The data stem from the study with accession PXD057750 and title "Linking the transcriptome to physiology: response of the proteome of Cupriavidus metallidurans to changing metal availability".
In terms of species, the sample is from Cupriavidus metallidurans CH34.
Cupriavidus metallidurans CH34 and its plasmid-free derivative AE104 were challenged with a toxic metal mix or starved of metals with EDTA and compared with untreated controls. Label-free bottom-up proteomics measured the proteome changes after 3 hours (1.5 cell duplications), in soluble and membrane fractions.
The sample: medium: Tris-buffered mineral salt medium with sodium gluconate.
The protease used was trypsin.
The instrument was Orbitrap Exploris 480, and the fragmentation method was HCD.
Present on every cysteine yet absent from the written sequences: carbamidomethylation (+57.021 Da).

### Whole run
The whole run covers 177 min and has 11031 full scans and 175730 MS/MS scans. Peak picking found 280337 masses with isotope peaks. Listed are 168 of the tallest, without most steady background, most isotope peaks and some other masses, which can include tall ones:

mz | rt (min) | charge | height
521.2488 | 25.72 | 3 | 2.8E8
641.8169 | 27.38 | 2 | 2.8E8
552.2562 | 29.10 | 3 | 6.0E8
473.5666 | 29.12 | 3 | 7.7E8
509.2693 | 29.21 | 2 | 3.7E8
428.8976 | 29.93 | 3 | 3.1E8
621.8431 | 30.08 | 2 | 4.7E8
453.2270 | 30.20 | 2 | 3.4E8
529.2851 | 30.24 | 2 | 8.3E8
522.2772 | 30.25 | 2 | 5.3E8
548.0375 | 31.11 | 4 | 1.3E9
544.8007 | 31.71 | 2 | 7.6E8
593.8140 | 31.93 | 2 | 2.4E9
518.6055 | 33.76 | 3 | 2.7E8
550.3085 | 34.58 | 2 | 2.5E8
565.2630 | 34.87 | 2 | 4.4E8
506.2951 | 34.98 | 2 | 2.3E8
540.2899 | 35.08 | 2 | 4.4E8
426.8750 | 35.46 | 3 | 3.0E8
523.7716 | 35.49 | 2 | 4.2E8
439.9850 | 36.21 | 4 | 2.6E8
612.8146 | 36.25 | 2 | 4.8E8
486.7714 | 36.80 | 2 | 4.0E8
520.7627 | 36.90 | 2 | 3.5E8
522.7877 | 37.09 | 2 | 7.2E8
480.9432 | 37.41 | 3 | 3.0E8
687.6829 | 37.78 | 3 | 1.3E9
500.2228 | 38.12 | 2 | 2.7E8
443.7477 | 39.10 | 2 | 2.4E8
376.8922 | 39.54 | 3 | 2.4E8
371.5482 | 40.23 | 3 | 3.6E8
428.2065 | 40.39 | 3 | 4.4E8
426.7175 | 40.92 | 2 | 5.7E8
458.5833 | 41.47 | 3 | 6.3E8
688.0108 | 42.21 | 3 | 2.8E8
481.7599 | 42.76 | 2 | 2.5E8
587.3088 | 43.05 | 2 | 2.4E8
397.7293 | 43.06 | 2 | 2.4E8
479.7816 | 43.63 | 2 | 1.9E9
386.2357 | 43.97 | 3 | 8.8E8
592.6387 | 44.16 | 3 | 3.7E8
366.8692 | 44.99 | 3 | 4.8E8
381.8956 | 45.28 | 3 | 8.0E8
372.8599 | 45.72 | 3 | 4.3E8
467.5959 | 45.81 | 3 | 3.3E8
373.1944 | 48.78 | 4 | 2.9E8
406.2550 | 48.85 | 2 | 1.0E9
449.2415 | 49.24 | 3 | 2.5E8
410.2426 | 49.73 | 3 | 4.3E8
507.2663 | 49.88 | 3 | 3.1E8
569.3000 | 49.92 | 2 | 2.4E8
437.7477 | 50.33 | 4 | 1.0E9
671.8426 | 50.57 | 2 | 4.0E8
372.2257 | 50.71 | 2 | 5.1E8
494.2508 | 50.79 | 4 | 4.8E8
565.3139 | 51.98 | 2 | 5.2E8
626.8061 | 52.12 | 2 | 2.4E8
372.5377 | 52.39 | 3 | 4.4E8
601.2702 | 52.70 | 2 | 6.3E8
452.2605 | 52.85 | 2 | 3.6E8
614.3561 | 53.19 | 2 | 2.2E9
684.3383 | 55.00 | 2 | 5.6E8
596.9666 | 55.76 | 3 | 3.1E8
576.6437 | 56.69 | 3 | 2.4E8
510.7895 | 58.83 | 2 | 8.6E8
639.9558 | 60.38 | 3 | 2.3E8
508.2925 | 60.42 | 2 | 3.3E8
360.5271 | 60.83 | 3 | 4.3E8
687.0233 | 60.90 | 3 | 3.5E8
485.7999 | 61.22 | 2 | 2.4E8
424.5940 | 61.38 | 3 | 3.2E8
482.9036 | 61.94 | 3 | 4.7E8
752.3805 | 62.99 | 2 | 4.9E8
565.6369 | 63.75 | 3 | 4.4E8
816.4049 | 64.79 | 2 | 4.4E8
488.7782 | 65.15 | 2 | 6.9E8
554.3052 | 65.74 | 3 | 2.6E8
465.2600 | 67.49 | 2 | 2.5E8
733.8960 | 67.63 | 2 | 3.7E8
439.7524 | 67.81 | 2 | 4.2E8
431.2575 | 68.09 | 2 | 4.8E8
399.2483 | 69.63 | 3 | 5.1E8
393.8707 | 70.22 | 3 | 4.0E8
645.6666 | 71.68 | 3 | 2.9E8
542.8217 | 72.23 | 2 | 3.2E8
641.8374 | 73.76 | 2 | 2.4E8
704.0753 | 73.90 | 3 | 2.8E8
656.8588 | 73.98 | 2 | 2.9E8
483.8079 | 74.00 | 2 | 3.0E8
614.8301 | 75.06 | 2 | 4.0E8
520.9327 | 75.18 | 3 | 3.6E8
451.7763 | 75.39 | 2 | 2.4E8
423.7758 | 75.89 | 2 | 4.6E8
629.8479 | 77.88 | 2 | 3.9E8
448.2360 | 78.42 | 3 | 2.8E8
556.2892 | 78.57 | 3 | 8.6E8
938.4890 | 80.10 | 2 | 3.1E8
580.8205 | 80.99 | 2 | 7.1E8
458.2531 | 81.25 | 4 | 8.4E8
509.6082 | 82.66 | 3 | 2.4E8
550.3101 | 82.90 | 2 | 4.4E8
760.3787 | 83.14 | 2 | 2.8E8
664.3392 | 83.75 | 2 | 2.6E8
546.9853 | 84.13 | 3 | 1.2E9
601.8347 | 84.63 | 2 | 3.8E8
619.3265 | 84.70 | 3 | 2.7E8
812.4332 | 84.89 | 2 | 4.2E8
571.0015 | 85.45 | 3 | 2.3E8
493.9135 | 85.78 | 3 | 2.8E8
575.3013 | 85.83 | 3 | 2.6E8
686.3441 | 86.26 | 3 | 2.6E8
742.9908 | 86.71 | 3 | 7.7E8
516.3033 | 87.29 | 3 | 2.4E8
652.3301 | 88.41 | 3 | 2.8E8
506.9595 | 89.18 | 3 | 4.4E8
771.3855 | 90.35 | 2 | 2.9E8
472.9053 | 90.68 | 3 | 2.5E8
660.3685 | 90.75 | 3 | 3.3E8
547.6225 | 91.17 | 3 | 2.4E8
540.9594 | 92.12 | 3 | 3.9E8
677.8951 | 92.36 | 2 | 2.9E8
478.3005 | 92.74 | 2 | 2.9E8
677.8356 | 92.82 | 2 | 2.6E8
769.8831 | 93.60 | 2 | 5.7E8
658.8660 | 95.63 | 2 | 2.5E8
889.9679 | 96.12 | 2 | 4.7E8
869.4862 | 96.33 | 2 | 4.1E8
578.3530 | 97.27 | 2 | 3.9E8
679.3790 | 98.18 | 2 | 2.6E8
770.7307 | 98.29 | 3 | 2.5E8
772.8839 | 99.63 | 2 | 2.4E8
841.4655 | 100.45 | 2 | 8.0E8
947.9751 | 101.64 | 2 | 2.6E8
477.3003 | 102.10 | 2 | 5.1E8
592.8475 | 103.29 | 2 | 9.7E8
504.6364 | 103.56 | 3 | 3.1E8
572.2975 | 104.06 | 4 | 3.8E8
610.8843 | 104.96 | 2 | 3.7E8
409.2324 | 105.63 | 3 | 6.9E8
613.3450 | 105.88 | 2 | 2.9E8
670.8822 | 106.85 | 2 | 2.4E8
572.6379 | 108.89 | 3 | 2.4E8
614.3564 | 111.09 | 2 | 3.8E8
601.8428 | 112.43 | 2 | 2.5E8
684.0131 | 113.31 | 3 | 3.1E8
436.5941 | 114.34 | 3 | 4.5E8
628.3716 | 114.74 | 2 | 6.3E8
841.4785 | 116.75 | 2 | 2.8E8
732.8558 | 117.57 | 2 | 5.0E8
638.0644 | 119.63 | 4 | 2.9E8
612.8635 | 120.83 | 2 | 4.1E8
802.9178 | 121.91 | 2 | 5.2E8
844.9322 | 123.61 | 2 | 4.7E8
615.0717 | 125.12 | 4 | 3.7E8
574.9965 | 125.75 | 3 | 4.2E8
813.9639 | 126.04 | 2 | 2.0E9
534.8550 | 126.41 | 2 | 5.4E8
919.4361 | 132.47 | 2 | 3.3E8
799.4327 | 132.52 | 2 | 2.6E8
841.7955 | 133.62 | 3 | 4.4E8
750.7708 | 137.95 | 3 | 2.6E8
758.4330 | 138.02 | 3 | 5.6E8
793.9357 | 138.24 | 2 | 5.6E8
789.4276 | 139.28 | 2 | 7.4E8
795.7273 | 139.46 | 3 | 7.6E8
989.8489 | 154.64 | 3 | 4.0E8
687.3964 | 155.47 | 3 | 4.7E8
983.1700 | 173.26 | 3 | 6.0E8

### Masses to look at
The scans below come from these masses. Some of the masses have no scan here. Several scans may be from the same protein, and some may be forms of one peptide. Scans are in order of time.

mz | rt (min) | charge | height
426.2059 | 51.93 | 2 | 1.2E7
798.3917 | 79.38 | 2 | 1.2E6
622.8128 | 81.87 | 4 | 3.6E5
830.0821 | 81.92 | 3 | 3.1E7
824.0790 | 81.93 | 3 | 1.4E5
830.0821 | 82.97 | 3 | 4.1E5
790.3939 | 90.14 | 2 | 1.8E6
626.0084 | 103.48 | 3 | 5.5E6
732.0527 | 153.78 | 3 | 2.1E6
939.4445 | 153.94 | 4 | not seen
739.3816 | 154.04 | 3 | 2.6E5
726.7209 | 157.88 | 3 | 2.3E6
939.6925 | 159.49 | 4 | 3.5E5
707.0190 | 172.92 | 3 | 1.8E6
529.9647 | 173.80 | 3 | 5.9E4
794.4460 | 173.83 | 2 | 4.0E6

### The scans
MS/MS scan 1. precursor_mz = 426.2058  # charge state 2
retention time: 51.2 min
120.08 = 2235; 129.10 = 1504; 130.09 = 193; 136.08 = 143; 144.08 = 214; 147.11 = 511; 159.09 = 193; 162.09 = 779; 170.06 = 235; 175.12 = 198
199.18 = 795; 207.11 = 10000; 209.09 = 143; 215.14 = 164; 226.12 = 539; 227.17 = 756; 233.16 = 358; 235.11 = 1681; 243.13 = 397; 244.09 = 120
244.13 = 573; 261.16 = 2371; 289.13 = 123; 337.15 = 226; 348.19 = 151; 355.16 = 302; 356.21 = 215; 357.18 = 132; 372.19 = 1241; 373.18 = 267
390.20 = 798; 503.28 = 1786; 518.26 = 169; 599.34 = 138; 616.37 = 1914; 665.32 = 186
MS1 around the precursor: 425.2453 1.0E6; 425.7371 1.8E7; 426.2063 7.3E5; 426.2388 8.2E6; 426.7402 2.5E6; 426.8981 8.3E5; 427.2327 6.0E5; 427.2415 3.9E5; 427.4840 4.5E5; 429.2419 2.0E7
Ion assignments: 147.11 (y(1) +K); 261.16 (y(2) +N); 348.19 (y(3) +S); 373.18 (b(3) +TRD); 129.10 (y(1)-H2O); 130.09 (y(1)-NH3); 244.13 (y(2)-NH3)
Sequences that fit:
1. TRDMSNK 0.45
2. none of these 0.55

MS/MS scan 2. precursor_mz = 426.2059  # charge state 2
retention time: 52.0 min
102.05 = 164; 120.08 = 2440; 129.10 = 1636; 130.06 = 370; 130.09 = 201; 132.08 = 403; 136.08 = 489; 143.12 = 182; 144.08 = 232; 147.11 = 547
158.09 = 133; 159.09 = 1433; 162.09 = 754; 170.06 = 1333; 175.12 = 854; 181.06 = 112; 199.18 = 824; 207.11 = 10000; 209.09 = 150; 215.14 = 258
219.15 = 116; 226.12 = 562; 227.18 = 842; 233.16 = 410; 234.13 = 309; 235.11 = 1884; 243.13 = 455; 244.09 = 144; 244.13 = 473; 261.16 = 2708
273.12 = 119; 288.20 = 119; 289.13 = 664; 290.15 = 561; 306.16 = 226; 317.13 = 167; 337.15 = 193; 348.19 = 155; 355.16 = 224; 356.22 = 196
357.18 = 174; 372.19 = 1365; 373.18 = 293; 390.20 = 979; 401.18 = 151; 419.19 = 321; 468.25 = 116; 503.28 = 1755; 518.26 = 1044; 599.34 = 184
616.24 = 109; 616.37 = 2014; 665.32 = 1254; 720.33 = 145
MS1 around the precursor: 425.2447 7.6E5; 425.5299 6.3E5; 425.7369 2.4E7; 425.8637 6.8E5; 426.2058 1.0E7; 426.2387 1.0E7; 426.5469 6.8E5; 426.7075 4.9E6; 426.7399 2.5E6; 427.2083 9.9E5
Ion assignments: 147.11 (y(1) +K); 261.16 (y(2) +N); 348.19 (y(3) +S); 373.18 (b(3) +TRD); 129.10 (y(1)-H2O); 130.09 (y(1)-NH3); 244.13 (y(2)-NH3)
Sequences that fit:
1. TRDMSNK 0.40
2. none of these 0.60

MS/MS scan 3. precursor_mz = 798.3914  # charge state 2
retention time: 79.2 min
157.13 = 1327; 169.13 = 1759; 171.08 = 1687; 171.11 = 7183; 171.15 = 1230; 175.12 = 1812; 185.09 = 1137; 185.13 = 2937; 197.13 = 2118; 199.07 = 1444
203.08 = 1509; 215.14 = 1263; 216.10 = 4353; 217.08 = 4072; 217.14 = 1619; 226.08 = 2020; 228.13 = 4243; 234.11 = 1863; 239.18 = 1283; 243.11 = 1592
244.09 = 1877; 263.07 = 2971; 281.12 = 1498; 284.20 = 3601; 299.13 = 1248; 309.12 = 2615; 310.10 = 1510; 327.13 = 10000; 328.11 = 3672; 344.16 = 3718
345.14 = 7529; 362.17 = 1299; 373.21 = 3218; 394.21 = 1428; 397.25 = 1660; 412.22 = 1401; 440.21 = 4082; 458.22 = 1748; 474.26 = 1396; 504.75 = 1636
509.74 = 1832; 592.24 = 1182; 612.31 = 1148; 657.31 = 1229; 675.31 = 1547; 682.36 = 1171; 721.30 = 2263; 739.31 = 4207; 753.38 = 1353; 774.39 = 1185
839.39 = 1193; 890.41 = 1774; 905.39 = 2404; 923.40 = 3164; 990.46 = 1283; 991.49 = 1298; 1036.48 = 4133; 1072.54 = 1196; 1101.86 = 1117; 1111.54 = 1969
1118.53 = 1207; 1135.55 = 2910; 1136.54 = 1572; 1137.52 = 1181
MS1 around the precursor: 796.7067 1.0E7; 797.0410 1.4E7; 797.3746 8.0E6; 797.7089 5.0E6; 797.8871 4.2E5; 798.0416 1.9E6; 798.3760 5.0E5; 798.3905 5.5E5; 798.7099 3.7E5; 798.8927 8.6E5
Ion assignments: 234.11 (y(2) +NT); 362.17 (y(3) +Q); 263.07 (b(2) +DM[Oxidation]); 592.24 (b(5) +SNK); 739.31 (b(6) +F); 923.40 (b(8) +PS); 1036.48 (b(9) +I); 1135.55 (b(10) +V); 216.10 (y(2)-H2O); 217.08 (y(2)-NH3); 344.16 (y(3)-H2O); 345.14 (y(3)-NH3); 199.07 (b(2)-CH4SO); 675.31 (b(6)-CH4SO); 721.30 (b(6)-H2O); 905.39 (b(8)-H2O); 509.74 (b(9)-H2O(2+)); 1118.53 (b(10)-NH3); 397.25 (PSIV internal)
Sequences that fit:
1. DM[Oxidation]SNKFPSIVVQNT 0.99

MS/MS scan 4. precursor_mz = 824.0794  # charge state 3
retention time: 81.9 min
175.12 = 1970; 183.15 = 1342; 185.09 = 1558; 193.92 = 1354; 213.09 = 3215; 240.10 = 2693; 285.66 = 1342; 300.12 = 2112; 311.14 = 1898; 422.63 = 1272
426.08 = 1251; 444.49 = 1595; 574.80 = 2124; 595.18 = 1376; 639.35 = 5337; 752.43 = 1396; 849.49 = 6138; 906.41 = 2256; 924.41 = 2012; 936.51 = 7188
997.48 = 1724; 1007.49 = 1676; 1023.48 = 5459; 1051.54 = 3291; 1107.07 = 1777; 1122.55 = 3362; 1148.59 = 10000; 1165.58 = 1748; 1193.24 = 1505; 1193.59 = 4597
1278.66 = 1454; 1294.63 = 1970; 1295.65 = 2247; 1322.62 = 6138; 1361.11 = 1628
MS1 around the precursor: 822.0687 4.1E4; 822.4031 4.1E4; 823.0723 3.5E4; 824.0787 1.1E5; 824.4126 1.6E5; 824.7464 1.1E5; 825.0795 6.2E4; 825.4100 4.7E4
Ion assignments: 175.12 (y(1) +R); 639.35 (y(5)); 752.43 (y(6) +I); 849.49 (y(7) +P); 936.51 (y(8) +S); 1051.54 (y(9) +D); 1148.59 (y(10) +P); 574.80 (y(10)(2+)); 240.10 (b(2) +[Glu->pyro-Glu]-EQ); 311.14 (b(3) +A); 924.41 (b(9)); 1023.48 (b(10) +V); 1122.55 (b(11) +V); 1193.59 (b(12) +A); 1322.62 (b(13) +E); 1107.07 (y(21)-H2O(2+)); 906.41 (b(9)-H2O); 1294.63 (a(13)); 185.09 (SP internal); 213.09 (PD internal); 300.12 (PDS internal)
Sequences that fit:
1. [Glu->pyro-Glu]-EQADSGRPTVVAEPDSPISTIYR 0.55
2. none of these 0.45

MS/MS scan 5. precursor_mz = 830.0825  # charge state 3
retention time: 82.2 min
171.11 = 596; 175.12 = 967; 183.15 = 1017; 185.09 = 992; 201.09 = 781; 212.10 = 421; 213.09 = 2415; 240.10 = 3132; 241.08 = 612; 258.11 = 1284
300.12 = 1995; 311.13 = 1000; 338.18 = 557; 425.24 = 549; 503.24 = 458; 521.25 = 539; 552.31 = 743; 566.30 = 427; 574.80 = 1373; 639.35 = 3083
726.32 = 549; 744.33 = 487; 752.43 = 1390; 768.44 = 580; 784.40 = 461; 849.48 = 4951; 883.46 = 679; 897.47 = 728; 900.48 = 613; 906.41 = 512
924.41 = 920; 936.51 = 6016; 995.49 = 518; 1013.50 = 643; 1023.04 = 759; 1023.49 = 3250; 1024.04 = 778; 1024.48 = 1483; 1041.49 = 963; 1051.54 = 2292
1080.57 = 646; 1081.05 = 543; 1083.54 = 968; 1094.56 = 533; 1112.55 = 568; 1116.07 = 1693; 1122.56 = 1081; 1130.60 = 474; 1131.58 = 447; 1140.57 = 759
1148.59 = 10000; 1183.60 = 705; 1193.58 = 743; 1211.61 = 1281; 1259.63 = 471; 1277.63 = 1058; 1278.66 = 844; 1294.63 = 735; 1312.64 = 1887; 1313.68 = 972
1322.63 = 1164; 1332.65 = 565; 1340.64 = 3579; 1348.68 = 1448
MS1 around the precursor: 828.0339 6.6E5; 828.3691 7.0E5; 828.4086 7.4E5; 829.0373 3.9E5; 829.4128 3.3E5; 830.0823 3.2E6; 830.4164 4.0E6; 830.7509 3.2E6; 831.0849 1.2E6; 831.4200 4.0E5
Ion assignments: 175.12 (y(1) +R); 338.18 (y(2) +Y); 552.31 (y(4) +TI); 639.35 (y(5) +S); 752.43 (y(6) +I); 849.48 (y(7) +P); 425.24 (y(7)(2+)); 936.51 (y(8) +S); 1051.54 (y(9) +D); 1148.59 (y(10) +P); 574.80 (y(10)(2+)); 1277.63 (y(11) +E); 1348.68 (y(12) +A); 1023.04 (y(19)(2+)); 1116.07 (y(21)(2+) +AD); 258.11 (b(2) +EQ); 744.33 (b(7)); 1041.49 (b(10) +PTV); 521.25 (b(10)(2+)); 1140.57 (b(11) +V); 1211.61 (b(12) +A); 1340.64 (b(13) +E); 1131.58 (y(10)-NH3); 1259.63 (y(11)-H2O); 240.10 (b(2)-H2O); 241.08 (b(2)-NH3); 311.13 (b(3)-H2O); 726.32 (b(7)-H2O); 924.41 (b(9)-H2O); 1023.49 (b(10)-H2O); 1024.48 (b(10)-NH3); 1122.56 (b(11)-H2O); 1193.58 (b(12)-H2O); 1322.63 (b(13)-H2O); 1013.50 (a(10)); 1183.60 (a(12)); 171.11 (VA internal); 185.09 (SP internal); 201.09 (AE internal); 213.09 (PD internal); 300.12 (PDS internal)
Sequences that fit:
1. EQADSGRPTVVAEPDSPISTIYR 0.99

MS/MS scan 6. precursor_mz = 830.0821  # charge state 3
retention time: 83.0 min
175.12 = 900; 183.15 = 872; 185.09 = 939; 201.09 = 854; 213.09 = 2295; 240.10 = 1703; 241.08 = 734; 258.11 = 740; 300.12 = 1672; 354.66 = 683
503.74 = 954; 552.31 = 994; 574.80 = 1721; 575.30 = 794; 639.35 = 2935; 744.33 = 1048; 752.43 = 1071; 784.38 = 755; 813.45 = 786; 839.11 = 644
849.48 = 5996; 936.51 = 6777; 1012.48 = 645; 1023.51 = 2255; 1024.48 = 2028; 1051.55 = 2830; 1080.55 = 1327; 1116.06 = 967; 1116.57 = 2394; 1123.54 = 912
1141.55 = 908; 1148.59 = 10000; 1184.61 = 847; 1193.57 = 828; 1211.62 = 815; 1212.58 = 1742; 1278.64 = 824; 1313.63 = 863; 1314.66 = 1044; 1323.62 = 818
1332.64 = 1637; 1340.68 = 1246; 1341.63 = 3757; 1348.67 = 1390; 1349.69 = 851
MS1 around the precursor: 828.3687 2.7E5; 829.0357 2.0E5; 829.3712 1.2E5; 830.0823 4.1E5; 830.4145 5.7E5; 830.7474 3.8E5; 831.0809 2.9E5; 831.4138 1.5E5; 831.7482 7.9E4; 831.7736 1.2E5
Same precursor as scan 5. Recurring here: scan 5's y(6), y(7), y(8), y(9), y(10), y(10)(2+), y(12) and y(21)(2+).
Ion assignments: 175.12 (y(1) +R); 552.31 (y(4) +TIY); 639.35 (y(5) +S); 752.43 (y(6) +I); 849.48 (y(7) +P); 936.51 (y(8) +S); 1051.55 (y(9) +D); 1148.59 (y(10) +P); 574.80 (y(10)(2+)); 1348.67 (y(12) +AE); 1080.55 (y(20)(2+)); 1116.06 (y(21)(2+) +A); 258.11 (b(2) +EQ); 744.33 (b(7)); 1211.62 (b(12)); 240.10 (b(2)-H2O); 241.08 (b(2)-NH3); 1024.48 (b(10)-NH3); 1123.54 (b(11)-NH3); 1193.57 (b(12)-H2O); 1323.62 (b(13)-NH3); 185.09 (SP internal); 201.09 (AE internal); 213.09 (PD internal); 300.12 (PDS internal); 1116.57 (y(21)(2+) iso1)
Sequences that fit:
1. EQADSGRPTVVAEPDSPISTIYR 0.99

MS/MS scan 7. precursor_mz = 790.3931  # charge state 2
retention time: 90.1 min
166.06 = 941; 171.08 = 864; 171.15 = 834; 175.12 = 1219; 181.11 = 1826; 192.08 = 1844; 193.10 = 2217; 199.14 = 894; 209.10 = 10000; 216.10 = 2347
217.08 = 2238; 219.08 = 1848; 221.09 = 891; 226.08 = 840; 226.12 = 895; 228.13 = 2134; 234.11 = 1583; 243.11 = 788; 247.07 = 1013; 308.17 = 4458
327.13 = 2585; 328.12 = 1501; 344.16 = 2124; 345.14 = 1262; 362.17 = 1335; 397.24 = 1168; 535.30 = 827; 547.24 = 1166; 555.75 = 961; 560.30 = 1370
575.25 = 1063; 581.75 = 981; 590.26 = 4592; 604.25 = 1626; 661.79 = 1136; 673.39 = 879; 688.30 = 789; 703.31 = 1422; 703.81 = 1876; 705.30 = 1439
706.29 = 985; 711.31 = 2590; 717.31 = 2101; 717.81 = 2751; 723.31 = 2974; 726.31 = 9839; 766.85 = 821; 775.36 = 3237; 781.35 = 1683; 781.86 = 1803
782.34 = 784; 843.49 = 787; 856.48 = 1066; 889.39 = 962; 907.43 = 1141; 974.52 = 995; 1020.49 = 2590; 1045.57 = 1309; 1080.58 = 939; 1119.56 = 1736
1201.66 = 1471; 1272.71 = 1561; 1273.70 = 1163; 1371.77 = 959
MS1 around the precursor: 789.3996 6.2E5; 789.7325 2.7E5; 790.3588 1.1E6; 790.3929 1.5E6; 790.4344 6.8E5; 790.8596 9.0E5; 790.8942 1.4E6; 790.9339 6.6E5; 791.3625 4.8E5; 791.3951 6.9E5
Relative to scan 3, this peptide measures about 16.00 Da lighter. Recurring here: that scan's y(2) and y(3). Shifted by that mass: that scan's b(2) to 247.07, b(6) to 723.31, b(9) to 1020.49, b(10) to 1119.56.
Ion assignments: 234.11 (y(2) +NT); 362.17 (y(3) +Q); 560.30 (y(5) +VV); 673.39 (y(6) +I); 247.07 (b(2) +DM); 723.31 (b(6)); 1020.49 (b(9) +PSI); 1119.56 (b(10) +V); 216.10 (y(2)-H2O); 217.08 (y(2)-NH3); 344.16 (y(3)-H2O); 345.14 (y(3)-NH3); 705.30 (b(6)-H2O); 706.29 (b(6)-NH3); 889.39 (b(8)-H2O); 219.08 (a(2)); 397.24 (PSIV internal)
Sequences that fit:
1. DMSNKFPSIVVQNT 0.99
Likely interfering peptide: AHVAGVAMGLILEGNK (2+), giving 209.10 (b(2)); 308.17 (b(3)); 535.30 (b(6)); 1045.57 (y(10)); 1371.77 (y(14))

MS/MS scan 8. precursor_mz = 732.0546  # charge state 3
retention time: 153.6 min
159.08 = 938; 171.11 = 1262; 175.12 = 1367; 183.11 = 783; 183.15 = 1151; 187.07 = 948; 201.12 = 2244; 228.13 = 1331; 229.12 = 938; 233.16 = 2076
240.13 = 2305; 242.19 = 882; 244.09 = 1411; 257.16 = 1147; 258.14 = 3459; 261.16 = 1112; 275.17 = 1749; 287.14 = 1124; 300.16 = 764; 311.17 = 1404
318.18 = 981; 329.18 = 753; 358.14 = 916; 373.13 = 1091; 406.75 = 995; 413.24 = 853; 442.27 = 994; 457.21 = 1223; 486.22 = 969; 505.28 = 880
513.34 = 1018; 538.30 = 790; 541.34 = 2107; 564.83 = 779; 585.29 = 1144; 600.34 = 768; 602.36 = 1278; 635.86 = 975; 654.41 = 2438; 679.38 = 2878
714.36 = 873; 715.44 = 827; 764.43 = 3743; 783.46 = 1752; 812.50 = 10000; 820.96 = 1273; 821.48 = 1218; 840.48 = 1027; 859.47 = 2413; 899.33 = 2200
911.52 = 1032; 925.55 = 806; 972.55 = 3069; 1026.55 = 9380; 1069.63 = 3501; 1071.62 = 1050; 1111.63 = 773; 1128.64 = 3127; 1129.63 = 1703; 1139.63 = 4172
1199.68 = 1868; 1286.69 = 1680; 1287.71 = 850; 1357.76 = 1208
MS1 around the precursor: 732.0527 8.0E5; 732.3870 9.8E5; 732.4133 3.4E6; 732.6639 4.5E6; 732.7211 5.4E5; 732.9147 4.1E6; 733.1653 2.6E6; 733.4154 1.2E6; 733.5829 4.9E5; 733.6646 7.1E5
Ion assignments: 175.12 (y(1) +R); 602.36 (y(5)); 715.44 (y(6) +L); 812.50 (y(7) +P); 406.75 (y(7)(2+)); 1069.63 (y(10) +GSL); 899.33 (b(8))
Sequences that fit:
1. M[Oxidation]STEYGVDLLGSLPLNLSIR 0.90

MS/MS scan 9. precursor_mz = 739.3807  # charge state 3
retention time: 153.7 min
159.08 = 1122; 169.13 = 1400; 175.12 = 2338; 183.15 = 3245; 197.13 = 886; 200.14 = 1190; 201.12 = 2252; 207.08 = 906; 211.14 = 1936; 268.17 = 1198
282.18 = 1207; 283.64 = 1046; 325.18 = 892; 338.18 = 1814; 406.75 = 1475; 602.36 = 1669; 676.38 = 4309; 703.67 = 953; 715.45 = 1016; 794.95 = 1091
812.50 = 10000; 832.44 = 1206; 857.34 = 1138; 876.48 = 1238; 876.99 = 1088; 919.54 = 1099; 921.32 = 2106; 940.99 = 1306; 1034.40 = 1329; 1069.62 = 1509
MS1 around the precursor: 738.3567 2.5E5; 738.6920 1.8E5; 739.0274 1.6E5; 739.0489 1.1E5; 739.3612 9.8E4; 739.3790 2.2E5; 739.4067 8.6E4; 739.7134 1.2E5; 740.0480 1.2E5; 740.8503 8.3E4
Relative to scan 8, this peptide measures about 21.98 Da heavier. The peaks in common include scan 8's y(1), y(5), y(6), y(7), y(7)(2+) and y(10). Shifted by that mass: scan 8's b(8) to 921.32.
Ion assignments: 175.12 (y(1) +R); 602.36 (y(5)); 715.45 (y(6) +L); 812.50 (y(7) +P); 406.75 (y(7)(2+)); 1069.62 (y(10) +GSL); 794.95 (y(15)(2+)); 876.48 (y(16)(2+) +Y); 940.99 (y(17)(2+) +E); 921.32 (b(8)); 1034.40 (b(9) +L); 207.08 (a(2)); 183.15 (LP-CO internal); 201.12 (SL internal); 211.14 (LP internal); 325.18 (PLN internal)
Sequences that fit:
1. M[Oxidation]STEYGVDLLGSLPLNLSIR with a sodium ion in place of a proton (+21.982 Da) (unlocalised) 0.90

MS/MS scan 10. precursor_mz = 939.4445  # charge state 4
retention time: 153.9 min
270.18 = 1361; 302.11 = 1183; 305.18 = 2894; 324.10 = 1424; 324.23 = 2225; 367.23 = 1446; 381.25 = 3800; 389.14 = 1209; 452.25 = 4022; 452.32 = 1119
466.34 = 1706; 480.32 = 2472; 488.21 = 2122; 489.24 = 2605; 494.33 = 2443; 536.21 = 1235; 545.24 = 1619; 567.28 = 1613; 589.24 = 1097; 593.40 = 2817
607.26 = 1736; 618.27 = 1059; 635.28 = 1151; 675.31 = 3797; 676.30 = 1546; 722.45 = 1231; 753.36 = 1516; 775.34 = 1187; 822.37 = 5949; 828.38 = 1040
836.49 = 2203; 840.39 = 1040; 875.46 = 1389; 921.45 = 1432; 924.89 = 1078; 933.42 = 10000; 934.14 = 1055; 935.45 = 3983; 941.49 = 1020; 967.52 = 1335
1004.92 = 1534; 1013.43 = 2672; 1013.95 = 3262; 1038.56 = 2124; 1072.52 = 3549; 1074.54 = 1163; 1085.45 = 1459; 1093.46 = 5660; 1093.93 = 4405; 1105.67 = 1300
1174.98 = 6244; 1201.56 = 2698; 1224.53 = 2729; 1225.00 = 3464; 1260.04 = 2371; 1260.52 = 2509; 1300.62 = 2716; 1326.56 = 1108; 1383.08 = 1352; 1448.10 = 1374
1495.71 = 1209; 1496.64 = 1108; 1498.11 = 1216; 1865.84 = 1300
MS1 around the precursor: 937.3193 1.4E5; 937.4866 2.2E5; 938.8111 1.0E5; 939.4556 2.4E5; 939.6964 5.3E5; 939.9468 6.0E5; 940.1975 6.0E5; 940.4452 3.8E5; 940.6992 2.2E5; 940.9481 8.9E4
Ion assignments: 489.24 (y(5)); 618.27 (y(6) +E); 675.31 (y(7) +G); 822.37 (y(8) +F); 935.45 (y(9) +I); 1072.52 (y(10) +H); 1201.56 (y(11) +E); 1300.62 (y(12) +V); 1865.84 (y(17)); 933.42 (y(17)(2+)); 1013.43 (y(18)(2+) +C); 1093.46 (y(19)(2+) +C); 1174.98 (y(20)(2+) +Y); 1224.53 (y(21)(2+) +V); 1260.04 (y(22)(2+) +A); 1496.64 (y(26)(2+)); 270.18 (b(3) +VGI); 367.23 (b(4) +P); 480.32 (b(5) +I); 593.40 (b(6) +L); 1105.67 (b(11)); 924.89 (y(17)-NH3(2+)); 1004.92 (y(18)-NH3(2+)); 452.32 (a(5)); 324.10 (YC internal); 324.23 (IPI internal); 381.25 (GIPI internal); 494.33 (PILGI internal)
Sequences that fit:
1. VGIPILGIVENMAVYCCPNCGHVEHIFGEGGAER 0.99

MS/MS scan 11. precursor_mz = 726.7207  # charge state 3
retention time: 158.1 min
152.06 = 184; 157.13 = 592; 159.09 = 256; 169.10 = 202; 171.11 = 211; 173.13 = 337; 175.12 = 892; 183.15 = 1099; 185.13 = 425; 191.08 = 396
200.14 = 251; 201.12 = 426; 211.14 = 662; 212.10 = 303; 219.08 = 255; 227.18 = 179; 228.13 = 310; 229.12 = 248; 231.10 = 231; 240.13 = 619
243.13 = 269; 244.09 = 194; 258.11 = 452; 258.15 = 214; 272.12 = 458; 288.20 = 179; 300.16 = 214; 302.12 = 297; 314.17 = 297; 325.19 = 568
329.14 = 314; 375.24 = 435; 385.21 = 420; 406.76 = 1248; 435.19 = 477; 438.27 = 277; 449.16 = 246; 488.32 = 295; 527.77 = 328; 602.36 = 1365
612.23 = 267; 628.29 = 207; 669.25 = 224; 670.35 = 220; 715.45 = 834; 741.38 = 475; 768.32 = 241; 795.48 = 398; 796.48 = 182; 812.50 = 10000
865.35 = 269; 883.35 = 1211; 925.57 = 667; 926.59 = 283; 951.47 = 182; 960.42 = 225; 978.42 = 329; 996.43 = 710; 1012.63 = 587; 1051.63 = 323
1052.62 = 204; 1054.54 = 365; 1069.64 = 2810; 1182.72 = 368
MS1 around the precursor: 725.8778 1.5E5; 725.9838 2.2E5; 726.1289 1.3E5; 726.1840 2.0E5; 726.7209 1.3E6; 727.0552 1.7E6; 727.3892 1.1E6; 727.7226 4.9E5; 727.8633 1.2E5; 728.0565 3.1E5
Relative to scan 8, the neutral mass is about 16.00 Da lighter. Shared peaks include scan 8's y(1), y(5), y(6), y(7), y(7)(2+) and y(10). Shifted by that mass: that scan's b(8) to 883.35.
Ion assignments: 175.12 (y(1) +R); 288.20 (y(2) +I); 375.24 (y(3) +S); 488.32 (y(4) +L); 602.36 (y(5) +N); 715.45 (y(6) +L); 812.50 (y(7) +P); 406.76 (y(7)(2+)); 925.57 (y(8) +L); 1012.63 (y(9) +S); 1069.64 (y(10) +G); 1182.72 (y(11) +L); 219.08 (b(2) +MS); 449.16 (b(4) +TE); 612.23 (b(5) +Y); 669.25 (b(6) +G); 768.32 (b(7) +V); 883.35 (b(8) +D); 996.43 (b(9) +L); 795.48 (y(7)-NH3); 1051.63 (y(10)-H2O); 1052.62 (y(10)-NH3); 302.12 (b(3)-H2O); 865.35 (b(8)-H2O); 978.42 (b(9)-H2O); 191.08 (a(2)); 171.11 (LG internal); 173.13 (SL-CO internal); 183.15 (LP-CO internal); 200.14 (LN-CO internal); 201.12 (SL internal); 211.14 (LP internal); 227.18 (LL internal); 228.13 (LN internal); 229.12 (DL internal); 231.10 (TE internal); 240.13 (LGS-H2O internal); 258.15 (LGS internal); 272.12 (GVD internal); 325.19 (PLN internal); 385.21 (GVDL internal); 435.19 (YGVD internal); 438.27 (LPLN internal)
Sequences that fit:
1. MSTEYGVDLLGSLPLNLSIR 0.99

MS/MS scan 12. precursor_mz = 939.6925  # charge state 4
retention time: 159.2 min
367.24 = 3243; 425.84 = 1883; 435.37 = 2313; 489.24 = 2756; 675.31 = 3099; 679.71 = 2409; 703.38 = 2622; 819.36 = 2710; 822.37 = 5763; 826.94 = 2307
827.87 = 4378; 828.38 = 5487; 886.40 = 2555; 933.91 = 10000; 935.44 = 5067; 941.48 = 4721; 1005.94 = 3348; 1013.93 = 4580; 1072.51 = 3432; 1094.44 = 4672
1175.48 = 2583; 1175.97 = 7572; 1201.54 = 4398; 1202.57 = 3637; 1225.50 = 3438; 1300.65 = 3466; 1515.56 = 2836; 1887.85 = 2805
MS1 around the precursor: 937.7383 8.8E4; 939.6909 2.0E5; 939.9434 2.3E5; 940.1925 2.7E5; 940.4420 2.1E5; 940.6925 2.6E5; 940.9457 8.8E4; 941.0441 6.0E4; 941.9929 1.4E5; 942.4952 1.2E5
Compared with scan 10, this peptide measures about 0.99 Da heavier. Shared peaks include scan 10's b(4), y(5), y(7), y(8), y(9), y(10) and y(11). Shifted by that mass, divided by the ion's charge: scan 10's y(17)(2+) to 933.91, y(18)(2+) to 1013.93, y(20)(2+) to 1175.48.
Ion assignments: 489.24 (y(5)); 675.31 (y(7) +GE); 822.37 (y(8) +F); 935.44 (y(9) +I); 1072.51 (y(10) +H); 1201.54 (y(11) +E); 1300.65 (y(12) +V); 827.87 (y(15)(2+) +CGH); 933.91 (y(17)(2+) +PN[Deamidated]); 1013.93 (y(18)(2+) +C); 1175.48 (y(20)(2+) +YC); 367.24 (b(4)); 819.36 (y(15)-NH3(2+))
Sequences that fit:
1. VGIPILGIVENMAVYCCPN[Deamidated]CGHVEHIFGEGGAER 0.90

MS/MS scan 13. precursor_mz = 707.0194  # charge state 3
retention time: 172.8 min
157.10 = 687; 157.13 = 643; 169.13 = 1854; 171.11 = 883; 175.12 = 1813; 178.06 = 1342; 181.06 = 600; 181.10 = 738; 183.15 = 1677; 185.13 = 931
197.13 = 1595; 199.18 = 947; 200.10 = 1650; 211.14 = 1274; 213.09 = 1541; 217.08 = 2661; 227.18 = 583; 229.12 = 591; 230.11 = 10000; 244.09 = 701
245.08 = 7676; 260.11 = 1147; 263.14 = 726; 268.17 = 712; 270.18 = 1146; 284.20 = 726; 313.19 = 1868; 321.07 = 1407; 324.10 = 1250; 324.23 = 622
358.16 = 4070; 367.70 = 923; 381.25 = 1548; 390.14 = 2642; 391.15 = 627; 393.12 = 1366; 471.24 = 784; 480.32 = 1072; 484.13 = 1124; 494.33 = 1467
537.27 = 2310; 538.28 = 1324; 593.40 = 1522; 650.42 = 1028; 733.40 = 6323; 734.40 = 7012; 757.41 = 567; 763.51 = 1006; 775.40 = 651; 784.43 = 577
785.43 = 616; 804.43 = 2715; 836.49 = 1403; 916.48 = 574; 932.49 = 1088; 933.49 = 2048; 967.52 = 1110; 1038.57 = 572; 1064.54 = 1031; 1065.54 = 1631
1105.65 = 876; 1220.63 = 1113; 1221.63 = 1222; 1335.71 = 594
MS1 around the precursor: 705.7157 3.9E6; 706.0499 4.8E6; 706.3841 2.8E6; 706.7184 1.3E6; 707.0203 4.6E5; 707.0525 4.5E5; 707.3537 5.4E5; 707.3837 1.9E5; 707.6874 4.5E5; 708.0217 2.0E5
Compared with scan 10, this peptide measures about 1635.71 Da lighter. Shared peaks include that scan's b(3), b(5), b(6) and b(11).
Ion assignments: 230.11 (y(2) +PN); 390.14 (y(3) +C); 157.10 (b(2) +VG); 270.18 (b(3) +I); 480.32 (b(5) +PI); 593.40 (b(6) +L); 650.42 (b(7) +G); 763.51 (b(8) +I); 1105.65 (b(11) +VEN); 213.09 (y(2)-NH3); 268.17 (GIP internal); 284.20 (ILG internal); 324.23 (IPI internal); 381.25 (GIPI internal); 484.13 (YCC internal); 494.33 (PILGI internal)
Sequences that fit:
1. VGIPILGIVENMAVYCCPN 0.99

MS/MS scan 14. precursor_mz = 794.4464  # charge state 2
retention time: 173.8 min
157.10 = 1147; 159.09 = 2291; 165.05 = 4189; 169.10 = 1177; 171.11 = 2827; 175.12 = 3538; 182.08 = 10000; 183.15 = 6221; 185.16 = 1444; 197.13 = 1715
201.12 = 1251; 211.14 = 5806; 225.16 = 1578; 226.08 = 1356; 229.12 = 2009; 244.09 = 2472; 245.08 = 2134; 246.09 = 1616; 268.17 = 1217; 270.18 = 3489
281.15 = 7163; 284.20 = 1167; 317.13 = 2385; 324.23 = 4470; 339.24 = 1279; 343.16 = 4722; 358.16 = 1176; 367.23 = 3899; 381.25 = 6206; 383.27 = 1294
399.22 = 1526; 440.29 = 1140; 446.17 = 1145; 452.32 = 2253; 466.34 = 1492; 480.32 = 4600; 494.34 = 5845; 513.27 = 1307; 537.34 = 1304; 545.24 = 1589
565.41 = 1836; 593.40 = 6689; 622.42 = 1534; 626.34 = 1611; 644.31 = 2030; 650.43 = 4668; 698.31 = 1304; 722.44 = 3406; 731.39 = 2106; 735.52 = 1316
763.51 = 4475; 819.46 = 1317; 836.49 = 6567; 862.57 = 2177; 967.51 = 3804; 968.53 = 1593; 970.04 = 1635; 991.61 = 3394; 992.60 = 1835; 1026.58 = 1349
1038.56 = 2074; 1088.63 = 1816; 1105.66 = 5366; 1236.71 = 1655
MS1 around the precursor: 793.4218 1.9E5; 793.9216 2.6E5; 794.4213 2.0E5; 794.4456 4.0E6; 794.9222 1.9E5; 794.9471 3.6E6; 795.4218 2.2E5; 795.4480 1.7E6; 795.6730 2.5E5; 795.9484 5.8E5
Relative to scan 13, this peptide measures about 531.16 Da lighter. Recurring here: scan 13's b(2), b(3), b(5), b(6), b(7), b(8) and b(11).
Ion assignments: 182.08 (y(1) +Y); 281.15 (y(2) +V); 157.10 (b(2) +VG); 270.18 (b(3) +I); 367.23 (b(4) +P); 480.32 (b(5) +I); 593.40 (b(6) +L); 650.43 (b(7) +G); 763.51 (b(8) +I); 862.57 (b(9) +V); 991.61 (b(10) +E); 1105.66 (b(11) +N); 1236.71 (b(12) +M); 1088.63 (b(11)-NH3); 339.24 (a(4)); 452.32 (a(5)); 565.41 (a(6)); 622.42 (a(7)); 735.52 (a(8)); 268.17 (GIP internal); 284.20 (ILG internal); 317.13 (NMA internal); 324.23 (IPI internal); 343.16 (VEN internal); 381.25 (GIPI internal); 383.27 (LGIV internal); 399.22 (GIVE internal); 446.17 (ENMA internal); 494.34 (PILGI internal)
Sequences that fit:
1. VGIPILGIVENMAVY 0.99

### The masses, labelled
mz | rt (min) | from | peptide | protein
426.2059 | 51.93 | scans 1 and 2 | TRDMSNK (only a guess) | mrp, if the peptide is right
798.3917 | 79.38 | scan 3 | DM[Oxidation]SNKFPSIVVQNT | mrp
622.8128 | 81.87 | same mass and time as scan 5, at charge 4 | EQADSGRPTVVAEPDSPISTIYR | mrp
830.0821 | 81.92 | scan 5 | EQADSGRPTVVAEPDSPISTIYR | mrp
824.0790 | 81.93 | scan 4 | [Glu->pyro-Glu]-EQADSGRPTVVAEPDSPISTIYR (uncertain) | mrp, if the peptide is right
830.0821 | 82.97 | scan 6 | EQADSGRPTVVAEPDSPISTIYR | mrp
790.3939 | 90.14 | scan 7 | DMSNKFPSIVVQNT | mrp
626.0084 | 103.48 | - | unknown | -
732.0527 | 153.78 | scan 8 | M[Oxidation]STEYGVDLLGSLPLNLSIR | mrp
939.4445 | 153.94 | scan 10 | VGIPILGIVENMAVYCCPNCGHVEHIFGEGGAER | mrp
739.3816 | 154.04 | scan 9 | M[Oxidation]STEYGVDLLGSLPLNLSIR, carrying a sodium ion in place of a proton (+21.982 Da) at an undetermined site | mrp
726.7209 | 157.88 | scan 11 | MSTEYGVDLLGSLPLNLSIR | mrp
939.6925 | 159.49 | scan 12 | VGIPILGIVENMAVYCCPN[Deamidated]CGHVEHIFGEGGAER | mrp
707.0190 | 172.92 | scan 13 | VGIPILGIVENMAVYCCPN | mrp
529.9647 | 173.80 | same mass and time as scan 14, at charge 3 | VGIPILGIVENMAVY | mrp
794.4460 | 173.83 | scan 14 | VGIPILGIVENMAVY | mrp

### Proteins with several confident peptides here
- Scans 3, 5, 6, 7, 8, 9, 10, 11, 12, 13 and 14: 6 peptides of Iron-sulfur cluster carrier protein (mrp, Q1LJN6). These scans cover residues 257-333 and 349-362 of its 362 residues. Scans 1, 2 and 4 may belong here too.